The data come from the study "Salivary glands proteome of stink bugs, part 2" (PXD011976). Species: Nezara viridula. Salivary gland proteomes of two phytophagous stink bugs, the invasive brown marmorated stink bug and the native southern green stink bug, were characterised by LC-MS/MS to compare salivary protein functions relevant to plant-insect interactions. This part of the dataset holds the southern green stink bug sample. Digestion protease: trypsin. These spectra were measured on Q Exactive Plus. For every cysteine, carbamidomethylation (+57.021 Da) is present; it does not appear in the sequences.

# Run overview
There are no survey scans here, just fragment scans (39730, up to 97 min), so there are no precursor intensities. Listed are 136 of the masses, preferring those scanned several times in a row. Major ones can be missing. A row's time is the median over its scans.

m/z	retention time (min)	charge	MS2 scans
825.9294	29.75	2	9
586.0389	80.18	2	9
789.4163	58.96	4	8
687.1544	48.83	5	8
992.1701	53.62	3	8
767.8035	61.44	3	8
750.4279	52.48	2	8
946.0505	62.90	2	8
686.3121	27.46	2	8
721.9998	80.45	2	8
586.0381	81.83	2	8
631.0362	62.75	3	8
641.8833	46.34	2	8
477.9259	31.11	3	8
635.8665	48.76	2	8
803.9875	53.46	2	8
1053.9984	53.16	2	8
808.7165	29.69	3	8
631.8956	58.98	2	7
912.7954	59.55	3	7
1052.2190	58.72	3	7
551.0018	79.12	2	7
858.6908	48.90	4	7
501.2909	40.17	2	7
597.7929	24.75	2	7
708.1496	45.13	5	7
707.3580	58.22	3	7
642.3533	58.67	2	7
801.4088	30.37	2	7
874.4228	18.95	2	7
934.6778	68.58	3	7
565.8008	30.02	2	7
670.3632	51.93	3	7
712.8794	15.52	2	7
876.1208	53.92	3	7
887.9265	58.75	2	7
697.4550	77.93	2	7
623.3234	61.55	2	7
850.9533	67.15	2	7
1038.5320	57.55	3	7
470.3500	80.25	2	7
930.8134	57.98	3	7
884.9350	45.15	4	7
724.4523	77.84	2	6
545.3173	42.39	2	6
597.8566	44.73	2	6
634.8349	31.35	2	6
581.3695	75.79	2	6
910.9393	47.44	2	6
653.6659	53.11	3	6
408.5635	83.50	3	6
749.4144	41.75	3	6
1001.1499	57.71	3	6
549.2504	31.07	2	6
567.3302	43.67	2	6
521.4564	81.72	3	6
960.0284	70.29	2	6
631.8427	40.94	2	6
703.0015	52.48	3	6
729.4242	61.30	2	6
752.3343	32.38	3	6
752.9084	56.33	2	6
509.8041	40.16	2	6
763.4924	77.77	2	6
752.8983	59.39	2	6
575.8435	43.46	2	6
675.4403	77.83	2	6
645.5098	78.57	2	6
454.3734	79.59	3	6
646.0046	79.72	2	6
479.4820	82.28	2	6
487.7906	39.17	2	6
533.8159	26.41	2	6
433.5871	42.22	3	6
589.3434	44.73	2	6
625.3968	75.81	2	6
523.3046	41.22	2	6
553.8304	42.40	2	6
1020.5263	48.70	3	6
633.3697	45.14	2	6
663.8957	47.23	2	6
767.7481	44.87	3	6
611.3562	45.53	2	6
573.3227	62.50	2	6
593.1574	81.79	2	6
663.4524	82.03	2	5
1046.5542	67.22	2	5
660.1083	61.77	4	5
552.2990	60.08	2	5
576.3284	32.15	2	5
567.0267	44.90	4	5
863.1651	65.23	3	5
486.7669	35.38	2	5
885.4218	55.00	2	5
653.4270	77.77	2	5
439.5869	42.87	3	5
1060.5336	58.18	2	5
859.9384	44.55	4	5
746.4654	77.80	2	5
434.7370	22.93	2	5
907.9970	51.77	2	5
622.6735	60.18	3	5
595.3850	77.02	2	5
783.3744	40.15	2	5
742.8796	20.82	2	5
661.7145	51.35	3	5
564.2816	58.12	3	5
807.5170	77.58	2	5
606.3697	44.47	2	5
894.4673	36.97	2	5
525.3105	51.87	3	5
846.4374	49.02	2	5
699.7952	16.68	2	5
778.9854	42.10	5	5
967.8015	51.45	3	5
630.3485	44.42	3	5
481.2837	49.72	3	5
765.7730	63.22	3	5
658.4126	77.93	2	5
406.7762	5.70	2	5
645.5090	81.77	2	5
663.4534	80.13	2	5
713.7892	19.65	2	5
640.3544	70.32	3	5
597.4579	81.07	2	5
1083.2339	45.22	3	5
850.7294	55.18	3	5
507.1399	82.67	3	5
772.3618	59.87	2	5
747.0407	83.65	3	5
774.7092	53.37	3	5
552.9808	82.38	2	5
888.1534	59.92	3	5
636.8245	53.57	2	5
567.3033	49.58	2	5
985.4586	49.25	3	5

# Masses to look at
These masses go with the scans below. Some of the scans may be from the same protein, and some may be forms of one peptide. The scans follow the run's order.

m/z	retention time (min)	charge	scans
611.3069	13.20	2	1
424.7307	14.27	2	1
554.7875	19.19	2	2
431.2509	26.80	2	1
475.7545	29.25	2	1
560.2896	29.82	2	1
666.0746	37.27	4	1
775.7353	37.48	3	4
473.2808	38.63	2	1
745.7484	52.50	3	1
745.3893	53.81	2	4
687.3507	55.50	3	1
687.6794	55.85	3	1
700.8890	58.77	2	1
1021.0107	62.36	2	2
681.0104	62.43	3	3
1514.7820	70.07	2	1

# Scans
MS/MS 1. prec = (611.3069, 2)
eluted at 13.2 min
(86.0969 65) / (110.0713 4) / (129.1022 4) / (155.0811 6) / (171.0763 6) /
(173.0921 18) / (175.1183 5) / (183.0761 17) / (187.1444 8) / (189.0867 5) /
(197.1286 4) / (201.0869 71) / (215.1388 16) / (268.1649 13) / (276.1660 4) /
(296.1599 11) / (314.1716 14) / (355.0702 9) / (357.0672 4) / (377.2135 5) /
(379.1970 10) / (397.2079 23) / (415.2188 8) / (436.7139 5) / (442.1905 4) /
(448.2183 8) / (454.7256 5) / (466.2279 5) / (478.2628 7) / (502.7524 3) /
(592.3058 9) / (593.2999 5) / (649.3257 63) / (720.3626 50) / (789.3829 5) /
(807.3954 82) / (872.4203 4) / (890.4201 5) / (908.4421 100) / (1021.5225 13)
Sequence: EAITSAGNTTTR, 99%
Protein: Winged helix-turn-helix domain-containing protein (NEZAVI_LOCUS12064, A0A9P0HJ01)
Peak assignments: 86.0969 imm(L/I); 171.0763 int TS-H2O; 173.0921 a2; 175.1183 y1; 183.0761 b2-H2O; 187.1444 int IT-CO; 189.0867 int TS; 197.1286 int IT-H2O; 201.0869 b2; 215.1388 int IT; 276.1660 y2; 296.1599 b3-H2O; 314.1716 b3; 377.2135 y3; 397.2079 b4-H2O; 415.2188 b4; 454.7256 y9²⁺; 478.2628 y4; 502.7524 y10-NH3²⁺; 592.3058 y5; 649.3257 y6; 720.3626 y7; 789.3829 y8-H2O; 807.3954 y8; 908.4421 y9; 1021.5225 y10

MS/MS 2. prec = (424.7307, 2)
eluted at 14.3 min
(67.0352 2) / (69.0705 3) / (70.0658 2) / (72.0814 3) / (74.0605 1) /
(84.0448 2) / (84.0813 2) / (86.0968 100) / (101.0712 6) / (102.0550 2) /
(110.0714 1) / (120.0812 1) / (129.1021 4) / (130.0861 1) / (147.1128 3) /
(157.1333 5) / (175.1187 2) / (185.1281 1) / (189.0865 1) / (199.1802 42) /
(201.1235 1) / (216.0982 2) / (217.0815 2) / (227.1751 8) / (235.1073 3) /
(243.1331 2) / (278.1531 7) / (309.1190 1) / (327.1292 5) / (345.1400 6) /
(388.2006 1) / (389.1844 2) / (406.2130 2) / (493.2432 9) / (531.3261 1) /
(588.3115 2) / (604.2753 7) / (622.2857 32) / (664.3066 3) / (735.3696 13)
Sequence: IIESQMK, 99%
Protein: Class II aldolase/adducin N-terminal domain-containing protein (NEZAVI_LOCUS7569, A0A9P0H9I8)
Peak assignments: 84.0448 imm(E-H2O); 84.0813 imm(K-NH3); 86.0968 imm(L/I); 101.0712 imm(Q); 102.0550 imm(E); 129.1021 y1-H2O; 130.0861 y1-NH3; 147.1128 y1; 189.0865 int ES-CO; 199.1802 a2; 216.0982 int SQ; 217.0815 int ES; 227.1751 b2; 243.1331 int IE; 278.1531 y2; 327.1292 int ESQ-H2O; 345.1400 int ESQ; 388.2006 y3-H2O; 389.1844 y3-NH3; 406.2130 y3; 493.2432 y4; 604.2753 y5-H2O; 622.2857 y5; 735.3696 y6

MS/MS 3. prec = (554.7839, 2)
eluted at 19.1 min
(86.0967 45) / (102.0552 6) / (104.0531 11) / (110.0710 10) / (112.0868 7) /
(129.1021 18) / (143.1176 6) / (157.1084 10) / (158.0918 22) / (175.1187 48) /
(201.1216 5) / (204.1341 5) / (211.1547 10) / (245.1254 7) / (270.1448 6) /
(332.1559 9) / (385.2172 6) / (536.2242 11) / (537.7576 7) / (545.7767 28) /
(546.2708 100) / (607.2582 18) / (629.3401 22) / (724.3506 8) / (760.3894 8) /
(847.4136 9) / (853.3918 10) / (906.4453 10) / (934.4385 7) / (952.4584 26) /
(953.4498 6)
Sequence: RVEMIMSSR, 99%
Protein: Class II aldolase/adducin N-terminal domain-containing protein (NEZAVI_LOCUS7569, A0A9P0H9I8)
Peak assignments: 86.0967 imm(L/I); 102.0552 imm(E); 104.0531 imm(M); 112.0868 imm(R-NH3); 157.1084 y1-H2O; 158.0918 y1-NH3; 175.1187 y1; 245.1254 y2-NH3; 332.1559 y3-NH3; 385.2172 b3; 545.7767 precursor-H2O²⁺; 546.2708 precursor-NH3²⁺; 629.3401 b5; 724.3506 y6; 760.3894 b6; 847.4136 b7; 853.3918 y7; 934.4385 b8; 952.4584 y8

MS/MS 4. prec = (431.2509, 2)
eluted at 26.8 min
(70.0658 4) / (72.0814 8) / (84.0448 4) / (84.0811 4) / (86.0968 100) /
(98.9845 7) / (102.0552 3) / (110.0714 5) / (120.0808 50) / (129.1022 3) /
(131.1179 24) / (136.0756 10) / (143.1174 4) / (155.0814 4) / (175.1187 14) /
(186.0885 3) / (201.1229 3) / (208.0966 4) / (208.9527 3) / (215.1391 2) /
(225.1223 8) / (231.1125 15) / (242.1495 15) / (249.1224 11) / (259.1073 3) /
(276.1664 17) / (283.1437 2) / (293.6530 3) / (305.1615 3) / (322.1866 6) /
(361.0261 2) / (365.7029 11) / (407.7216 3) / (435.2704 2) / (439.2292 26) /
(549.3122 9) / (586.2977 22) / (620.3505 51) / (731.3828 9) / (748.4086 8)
Sequence: LQANIFR, 99%
Protein: Class II aldolase/adducin N-terminal domain-containing protein (NEZAVI_LOCUS7569, A0A9P0H9I8)
Peak assignments: 84.0448 imm(Q-NH3); 86.0968 imm(L/I); 120.0808 imm(F); 175.1187 y1; 186.0885 int AN; 225.1223 b2-NH3; 242.1495 b2; 305.1615 y2-NH3; 322.1866 y2; 435.2704 y3; 549.3122 y4; 620.3505 y5; 731.3828 y6-NH3; 748.4086 y6

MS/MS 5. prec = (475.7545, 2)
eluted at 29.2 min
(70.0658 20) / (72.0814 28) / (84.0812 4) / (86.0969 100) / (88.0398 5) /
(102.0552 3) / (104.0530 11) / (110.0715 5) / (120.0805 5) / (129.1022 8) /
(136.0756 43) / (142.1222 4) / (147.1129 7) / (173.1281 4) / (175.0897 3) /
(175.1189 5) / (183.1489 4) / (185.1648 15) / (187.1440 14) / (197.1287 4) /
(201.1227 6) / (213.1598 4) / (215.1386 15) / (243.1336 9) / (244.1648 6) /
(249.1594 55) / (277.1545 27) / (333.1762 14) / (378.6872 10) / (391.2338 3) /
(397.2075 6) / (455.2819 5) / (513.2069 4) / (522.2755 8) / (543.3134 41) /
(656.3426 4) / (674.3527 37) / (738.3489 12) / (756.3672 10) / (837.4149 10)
Sequence: LYMPIGEK, 99%
Protein: Winged helix-turn-helix domain-containing protein (NEZAVI_LOCUS12064, A0A9P0HJ01)
Peak assignments: 70.0658 imm(P); 84.0812 imm(K-NH3); 86.0969 imm(L/I); 102.0552 imm(E); 104.0530 imm(M); 129.1022 y1-H2O; 136.0756 imm(Y); 147.1129 y1; 249.1594 a2; 277.1545 b2; 333.1762 y3; 397.2075 int PIGE; 543.3134 y5; 656.3426 y6-H2O; 674.3527 y6; 837.4149 y7

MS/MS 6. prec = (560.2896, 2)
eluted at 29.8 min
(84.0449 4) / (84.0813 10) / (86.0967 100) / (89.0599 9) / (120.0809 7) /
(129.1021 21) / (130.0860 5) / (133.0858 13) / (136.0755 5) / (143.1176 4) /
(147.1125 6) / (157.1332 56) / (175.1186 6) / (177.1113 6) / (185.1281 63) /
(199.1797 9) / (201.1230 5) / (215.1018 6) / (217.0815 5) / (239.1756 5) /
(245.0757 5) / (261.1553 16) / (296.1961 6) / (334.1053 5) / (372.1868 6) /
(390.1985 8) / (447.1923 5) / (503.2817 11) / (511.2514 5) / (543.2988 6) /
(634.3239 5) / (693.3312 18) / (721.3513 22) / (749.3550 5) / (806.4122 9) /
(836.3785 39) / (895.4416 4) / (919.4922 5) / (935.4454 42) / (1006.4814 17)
Sequence: LAVDSMLENK, 99%
Protein: Winged helix-turn-helix domain-containing protein (NEZAVI_LOCUS12064, A0A9P0HJ01)
Peak assignments: 84.0449 imm(E-H2O); 84.0813 imm(K-NH3); 86.0967 imm(L/I); 129.1021 y1-H2O; 130.0860 y1-NH3; 147.1125 y1; 157.1332 a2; 185.1281 b2; 215.1018 int VD; 261.1553 y2; 334.1053 int DSM; 372.1868 y3-H2O; 390.1985 y3; 447.1923 int DSML; 503.2817 y4; 634.3239 y5; 721.3513 y6; 836.3785 y7; 935.4454 y8; 1006.4814 y9

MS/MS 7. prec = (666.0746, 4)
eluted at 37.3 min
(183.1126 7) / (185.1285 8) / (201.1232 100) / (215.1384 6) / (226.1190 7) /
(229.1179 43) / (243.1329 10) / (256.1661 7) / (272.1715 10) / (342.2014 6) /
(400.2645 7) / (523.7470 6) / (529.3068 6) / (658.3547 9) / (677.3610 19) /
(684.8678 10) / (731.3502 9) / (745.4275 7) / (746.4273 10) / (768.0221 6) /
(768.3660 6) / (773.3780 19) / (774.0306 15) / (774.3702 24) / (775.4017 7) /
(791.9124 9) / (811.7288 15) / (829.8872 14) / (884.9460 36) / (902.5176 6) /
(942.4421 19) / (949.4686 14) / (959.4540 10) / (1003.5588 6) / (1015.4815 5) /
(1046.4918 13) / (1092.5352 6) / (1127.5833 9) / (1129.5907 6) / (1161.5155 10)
Sequence: DLIEVAHPQPLDATDSWDEEKPR, 99%
Protein: Winged helix-turn-helix domain-containing protein (NEZAVI_LOCUS12064, A0A9P0HJ01)
Peak assignments: 201.1232 a2; 215.1384 int IE-CO; 226.1190 int PQ; 229.1179 b2; 243.1329 int IE; 272.1715 y2; 342.2014 b3; 400.2645 y3; 523.7470 y8²⁺; 529.3068 y4; 658.3547 y5; 773.3780 y6; 774.0306 y20³⁺; 774.3702 y20³⁺ isotope; 811.7288 y21³⁺; 829.8872 y14²⁺; 942.4421 y16²⁺; 959.4540 y7; 1046.4918 y8; 1161.5155 y9

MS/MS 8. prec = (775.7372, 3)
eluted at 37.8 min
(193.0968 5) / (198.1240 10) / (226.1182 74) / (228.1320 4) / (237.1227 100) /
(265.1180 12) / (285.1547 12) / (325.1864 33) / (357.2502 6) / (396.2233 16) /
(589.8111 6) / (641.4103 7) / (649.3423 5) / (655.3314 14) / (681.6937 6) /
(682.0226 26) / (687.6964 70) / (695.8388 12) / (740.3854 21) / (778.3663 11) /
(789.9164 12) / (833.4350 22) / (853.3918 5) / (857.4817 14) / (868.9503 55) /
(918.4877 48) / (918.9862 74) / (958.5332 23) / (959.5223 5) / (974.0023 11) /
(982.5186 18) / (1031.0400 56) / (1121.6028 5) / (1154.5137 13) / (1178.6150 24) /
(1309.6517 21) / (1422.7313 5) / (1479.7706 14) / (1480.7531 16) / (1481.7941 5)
Sequence: no confident match

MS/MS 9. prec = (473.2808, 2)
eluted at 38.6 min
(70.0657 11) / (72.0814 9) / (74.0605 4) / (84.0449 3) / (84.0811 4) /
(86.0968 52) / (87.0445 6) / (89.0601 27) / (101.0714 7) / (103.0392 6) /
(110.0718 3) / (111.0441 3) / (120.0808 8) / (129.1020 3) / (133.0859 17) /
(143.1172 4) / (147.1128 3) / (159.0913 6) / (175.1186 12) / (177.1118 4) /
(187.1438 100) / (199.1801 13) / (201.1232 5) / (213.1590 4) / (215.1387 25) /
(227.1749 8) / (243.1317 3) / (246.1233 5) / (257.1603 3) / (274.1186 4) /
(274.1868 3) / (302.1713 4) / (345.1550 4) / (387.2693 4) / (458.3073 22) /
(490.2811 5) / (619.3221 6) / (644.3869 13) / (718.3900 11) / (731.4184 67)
Sequence: TLSWALVR, 99%
Protein: Winged helix-turn-helix domain-containing protein (NEZAVI_LOCUS12064, A0A9P0HJ01)
Peak assignments: 72.0814 imm(V); 74.0605 a1; 86.0968 imm(L/I); 159.0913 imm(W); 175.1186 y1; 187.1438 a2; 201.1232 int LS; 213.1590 int LV; 215.1387 b2; 246.1233 int SW-CO; 257.1603 y2-NH3; 274.1186 int SW; 274.1868 y2; 302.1713 b3; 345.1550 int SWA; 387.2693 y3; 458.3073 y4; 644.3869 y5; 731.4184 y6

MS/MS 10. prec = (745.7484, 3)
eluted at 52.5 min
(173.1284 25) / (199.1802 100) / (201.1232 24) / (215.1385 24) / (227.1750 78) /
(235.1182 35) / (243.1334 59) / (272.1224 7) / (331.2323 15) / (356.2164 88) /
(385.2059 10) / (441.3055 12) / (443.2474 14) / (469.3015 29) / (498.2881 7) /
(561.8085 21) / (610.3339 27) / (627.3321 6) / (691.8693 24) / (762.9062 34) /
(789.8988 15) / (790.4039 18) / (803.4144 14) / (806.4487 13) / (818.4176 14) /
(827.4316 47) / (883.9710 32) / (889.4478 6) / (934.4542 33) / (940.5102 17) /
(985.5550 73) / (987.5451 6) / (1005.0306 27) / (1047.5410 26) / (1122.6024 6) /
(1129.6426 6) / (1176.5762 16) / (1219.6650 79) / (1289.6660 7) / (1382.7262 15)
Sequence: ILELIEAAYPHPVTIEDLAK, 99%
Protein: Winged helix-turn-helix domain-containing protein (NEZAVI_LOCUS12064, A0A9P0HJ01)
Peak assignments: 199.1802 a2; 201.1232 y2-NH3; 215.1385 int TI; 227.1750 b2; 235.1182 int PH; 243.1334 int LE; 272.1224 int EAA; 331.2323 y3; 356.2164 b3; 385.2059 int IEAA; 441.3055 a4; 443.2474 int VTIE; 469.3015 b4; 561.8085 y10²⁺; 610.3339 y11²⁺; 691.8693 y12²⁺; 762.9062 y14²⁺; 818.4176 y15-H2O²⁺; 827.4316 y15²⁺; 883.9710 y16²⁺; 940.5102 y17²⁺; 985.5550 y9; 1005.0306 y18²⁺; 1122.6024 y10; 1219.6650 y11; 1382.7262 y12

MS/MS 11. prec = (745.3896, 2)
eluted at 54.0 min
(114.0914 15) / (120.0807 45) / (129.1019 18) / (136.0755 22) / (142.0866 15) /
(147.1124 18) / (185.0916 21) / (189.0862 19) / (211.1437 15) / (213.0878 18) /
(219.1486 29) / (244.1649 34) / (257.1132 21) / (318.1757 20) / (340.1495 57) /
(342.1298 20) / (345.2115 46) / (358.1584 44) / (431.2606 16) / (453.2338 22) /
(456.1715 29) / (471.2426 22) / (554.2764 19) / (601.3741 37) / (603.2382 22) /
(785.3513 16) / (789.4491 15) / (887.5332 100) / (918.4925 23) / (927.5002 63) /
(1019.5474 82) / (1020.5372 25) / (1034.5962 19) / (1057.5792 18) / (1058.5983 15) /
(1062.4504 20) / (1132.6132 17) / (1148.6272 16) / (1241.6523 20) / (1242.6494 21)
Sequence: (ac)-VDTLTESIIMTPK, 90%
Protein: Winged helix-turn-helix domain-containing protein (NEZAVI_LOCUS12064, A0A9P0HJ01)
Peak assignments: 114.0914 a1; 129.1019 y1-H2O; 142.0866 b1; 147.1124 y1; 244.1649 y2; 257.1132 b2; 340.1495 b3-H2O; 345.2115 y3; 358.1584 b3; 453.2338 b4-H2O; 471.2426 b4; 554.2764 b5-H2O; 789.4491 y7; 918.4925 y8; 1019.5474 y9; 1132.6132 y10
Apparently also in the isolation window: DPENFPFVLLGNK (2+, m/z 745.39): 213.0878 b2; 318.1757 y3; 342.1298 b3; 431.2606 y4; 456.1715 b4; 603.2382 b5; 887.5332 y8; 1034.5962 y9

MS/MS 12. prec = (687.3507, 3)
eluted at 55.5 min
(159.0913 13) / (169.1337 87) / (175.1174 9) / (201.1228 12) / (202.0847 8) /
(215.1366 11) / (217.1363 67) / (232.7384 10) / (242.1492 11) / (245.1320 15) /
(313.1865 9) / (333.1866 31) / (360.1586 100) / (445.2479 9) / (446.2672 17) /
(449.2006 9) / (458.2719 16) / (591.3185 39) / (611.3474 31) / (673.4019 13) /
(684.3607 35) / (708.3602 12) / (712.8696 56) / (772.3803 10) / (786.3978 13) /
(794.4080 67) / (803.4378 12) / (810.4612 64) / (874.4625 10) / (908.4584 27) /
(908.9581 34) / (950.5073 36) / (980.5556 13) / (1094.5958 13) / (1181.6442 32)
Sequence: LMDLYGWSNGIHNLITGR, 99%
Protein: Class II aldolase/adducin N-terminal domain-containing protein (NEZAVI_LOCUS7569, A0A9P0H9I8)
Peak assignments: 159.0913 imm(W); 175.1174 y1; 215.1366 int IT; 217.1363 a2; 245.1320 b2; 333.1866 y3; 360.1586 b3; 446.2672 y4; 449.2006 int DLYG; 591.3185 y11²⁺; 673.4019 y6; 684.3607 y12²⁺; 712.8696 y13²⁺; 794.4080 y14²⁺; 810.4612 y7; 908.4584 y16²⁺; 908.9581 y16²⁺ isotope; 980.5556 y9; 1094.5958 y10; 1181.6442 y11

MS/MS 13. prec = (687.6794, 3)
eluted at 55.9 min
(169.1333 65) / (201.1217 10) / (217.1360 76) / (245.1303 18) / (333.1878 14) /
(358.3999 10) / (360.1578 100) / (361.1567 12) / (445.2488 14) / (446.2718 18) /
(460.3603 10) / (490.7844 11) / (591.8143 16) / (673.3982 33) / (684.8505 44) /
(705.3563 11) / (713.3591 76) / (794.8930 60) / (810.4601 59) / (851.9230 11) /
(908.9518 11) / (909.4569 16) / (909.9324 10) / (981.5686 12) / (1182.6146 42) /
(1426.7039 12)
Relative to scan 12, this peptide measures about 0.99 Da heavier. The peaks in common include that scan's b2, b3, y3, y4, y6 and y7. Moved by the same mass, divided by the ion's charge: scan 12's y11 to 1182.6146, y11²⁺ to 591.8143, y12²⁺ to 684.8505, y13²⁺ to 713.3591, y14²⁺ to 794.8930.
Sequence: LMDLYGWSN(deam)GIHNLITGR, 98%
Protein: Class II aldolase/adducin N-terminal domain-containing protein (NEZAVI_LOCUS7569, A0A9P0H9I8)
Peak assignments: 217.1360 a2; 245.1303 b2; 333.1878 y3; 360.1578 b3; 446.2718 y4; 490.7844 y9²⁺; 591.8143 y11²⁺; 673.3982 y6; 684.8505 y12²⁺; 713.3591 y13²⁺; 794.8930 y14²⁺; 810.4601 y7; 908.9518 y16²⁺; 909.4569 y16²⁺ isotope; 1182.6146 y11

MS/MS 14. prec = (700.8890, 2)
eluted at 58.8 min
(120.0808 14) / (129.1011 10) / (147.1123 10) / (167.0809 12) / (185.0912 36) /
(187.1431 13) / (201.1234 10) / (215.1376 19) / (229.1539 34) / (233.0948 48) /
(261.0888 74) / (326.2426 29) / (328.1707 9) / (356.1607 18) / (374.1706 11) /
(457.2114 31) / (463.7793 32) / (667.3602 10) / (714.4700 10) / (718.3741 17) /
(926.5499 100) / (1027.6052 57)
Sequence: EMITPDILDLIK, 90%
Protein: ELMO domain-containing protein (NEZAVI_LOCUS11905, A0A9P0HJI9)
Peak assignments: 129.1011 y1-H2O; 147.1123 y1; 187.1431 int IT-CO; 215.1376 int IT; 233.0948 a2; 261.0888 b2; 356.1607 b3-H2O; 374.1706 b3; 457.2114 b4-H2O; 463.7793 y8²⁺; 667.3602 int PDILDL; 714.4700 y6; 926.5499 y8; 1027.6052 y9

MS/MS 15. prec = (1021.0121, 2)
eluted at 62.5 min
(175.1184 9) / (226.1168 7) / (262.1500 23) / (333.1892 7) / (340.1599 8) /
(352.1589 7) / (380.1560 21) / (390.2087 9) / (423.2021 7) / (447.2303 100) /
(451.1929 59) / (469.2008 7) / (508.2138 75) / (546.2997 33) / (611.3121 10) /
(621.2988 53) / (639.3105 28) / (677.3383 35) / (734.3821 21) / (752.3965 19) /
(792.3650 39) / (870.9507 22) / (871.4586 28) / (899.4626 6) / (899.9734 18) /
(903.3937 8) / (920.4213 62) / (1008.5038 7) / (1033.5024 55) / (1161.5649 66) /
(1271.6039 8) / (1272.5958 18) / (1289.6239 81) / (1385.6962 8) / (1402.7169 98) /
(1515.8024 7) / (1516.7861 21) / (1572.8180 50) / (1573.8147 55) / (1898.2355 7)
Sequence: EGGGPAGLLQQIQDMVGGASR, 99%
Protein: Class II aldolase/adducin N-terminal domain-containing protein (NEZAVI_LOCUS7569, A0A9P0H9I8)
Peak assignments: 175.1184 y1; 226.1168 int GPA; 262.1500 y2; 333.1892 y3; 380.1560 b5-H2O; 390.2087 y4; 447.2303 y5; 451.1929 b6-H2O; 469.2008 b6; 508.2138 b7-H2O; 546.2997 y6; 611.3121 a8; 621.2988 b8-H2O; 639.3105 b8; 677.3383 y7; 734.3821 b9-H2O; 752.3965 b9; 792.3650 y8; 870.9507 y17²⁺; 871.4586 y17²⁺ isotope; 899.4626 y18²⁺; 903.3937 y9-NH3; 920.4213 y9; 1008.5038 b11; 1033.5024 y10; 1161.5649 y11; 1271.6039 y12-H2O; 1272.5958 y12-NH3; 1289.6239 y12; 1385.6962 y13-NH3; 1402.7169 y13; 1515.8024 y14; 1572.8180 y15; 1573.8147 y15 isotope

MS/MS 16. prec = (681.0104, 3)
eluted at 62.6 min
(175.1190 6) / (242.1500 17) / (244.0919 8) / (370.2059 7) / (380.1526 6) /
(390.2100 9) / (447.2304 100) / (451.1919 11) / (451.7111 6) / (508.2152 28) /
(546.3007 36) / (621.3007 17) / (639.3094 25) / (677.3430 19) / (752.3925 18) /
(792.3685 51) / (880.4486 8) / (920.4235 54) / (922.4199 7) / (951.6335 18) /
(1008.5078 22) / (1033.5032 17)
Same neutral mass as scan 15, in a different charge state and at about the same time. Recurring here: scan 15's y1, y4, y5, y6, y7, y8, y9 and y10.
Sequence: EGGGPAGLLQQIQDMVGGASR, 99%
Protein: Class II aldolase/adducin N-terminal domain-containing protein (NEZAVI_LOCUS7569, A0A9P0H9I8)
Peak assignments: 175.1190 y1; 242.1500 int LQ; 244.0919 b3; 370.2059 int LQQ; 380.1526 b5-H2O; 390.2100 y4; 447.2304 y5; 451.1919 b6-H2O; 451.7111 y9-H2O²⁺; 508.2152 b7-H2O; 546.3007 y6; 621.3007 b8-H2O; 639.3094 b8; 677.3430 y7; 752.3925 b9; 792.3685 y8; 880.4486 b10; 920.4235 y9; 1008.5078 b11; 1033.5032 y10

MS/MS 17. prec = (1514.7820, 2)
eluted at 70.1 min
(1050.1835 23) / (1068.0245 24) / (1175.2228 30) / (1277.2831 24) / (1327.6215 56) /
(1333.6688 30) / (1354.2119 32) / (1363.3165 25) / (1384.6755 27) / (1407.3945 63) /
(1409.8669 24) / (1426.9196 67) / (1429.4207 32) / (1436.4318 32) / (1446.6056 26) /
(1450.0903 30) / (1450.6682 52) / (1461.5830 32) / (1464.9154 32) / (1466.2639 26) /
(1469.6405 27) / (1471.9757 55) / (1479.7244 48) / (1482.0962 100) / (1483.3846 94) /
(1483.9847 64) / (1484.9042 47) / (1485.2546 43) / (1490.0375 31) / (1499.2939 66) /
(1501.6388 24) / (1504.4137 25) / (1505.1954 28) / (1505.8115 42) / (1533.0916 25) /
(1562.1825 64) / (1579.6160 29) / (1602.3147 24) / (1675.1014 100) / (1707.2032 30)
Sequence: unidentified

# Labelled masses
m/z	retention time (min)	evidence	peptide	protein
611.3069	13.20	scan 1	EAITSAGNTTTR	Winged helix-turn-helix domain-containing protein (A0A9P0HJ01)
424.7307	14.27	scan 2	IIESQMK	Class II aldolase/adducin N-terminal domain-containing protein (A0A9P0H9I8)
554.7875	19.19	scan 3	RVEMIMSSR	Class II aldolase/adducin N-terminal domain-containing protein (A0A9P0H9I8)
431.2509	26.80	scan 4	LQANIFR	Class II aldolase/adducin N-terminal domain-containing protein (A0A9P0H9I8)
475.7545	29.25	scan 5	LYMPIGEK	Winged helix-turn-helix domain-containing protein (A0A9P0HJ01)
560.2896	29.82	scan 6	LAVDSMLENK	Winged helix-turn-helix domain-containing protein (A0A9P0HJ01)
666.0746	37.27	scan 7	DLIEVAHPQPLDATDSWDEEKPR	Winged helix-turn-helix domain-containing protein (A0A9P0HJ01)
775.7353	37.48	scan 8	unassigned	-
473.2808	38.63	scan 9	TLSWALVR	Winged helix-turn-helix domain-containing protein (A0A9P0HJ01)
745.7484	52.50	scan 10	ILELIEAAYPHPVTIEDLAK	Winged helix-turn-helix domain-containing protein (A0A9P0HJ01)
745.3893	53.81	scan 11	(ac)-VDTLTESIIMTPK	Winged helix-turn-helix domain-containing protein (A0A9P0HJ01)
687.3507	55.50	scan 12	LMDLYGWSNGIHNLITGR	Class II aldolase/adducin N-terminal domain-containing protein (A0A9P0H9I8)
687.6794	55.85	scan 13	LMDLYGWSN(deam)GIHNLITGR	Class II aldolase/adducin N-terminal domain-containing protein (A0A9P0H9I8)
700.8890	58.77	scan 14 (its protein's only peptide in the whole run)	EMITPDILDLIK	ELMO domain-containing protein (A0A9P0HJI9) (rests on one peptide)
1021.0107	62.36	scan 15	EGGGPAGLLQQIQDMVGGASR	Class II aldolase/adducin N-terminal domain-containing protein (A0A9P0H9I8)
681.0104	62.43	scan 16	EGGGPAGLLQQIQDMVGGASR	Class II aldolase/adducin N-terminal domain-containing protein (A0A9P0H9I8)
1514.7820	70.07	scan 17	unassigned	-

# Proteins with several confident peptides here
- Scans 1, 5, 6, 7, 9, 10 and 11: 7 peptides of Winged helix-turn-helix domain-containing protein (NEZAVI_LOCUS12064, A0A9P0HJ01). These scans cover residues 2-14, 183-202, 270-279, 340-351, 475-505 and 552-559 of its 599 residues.
- Scans 2, 3, 4, 12, 13, 15 and 16: 5 peptides of Class II aldolase/adducin N-terminal domain-containing protein (NEZAVI_LOCUS7569, A0A9P0H9I8). These scans cover residues 55-63, 72-106 and 142-159 of its 752 residues.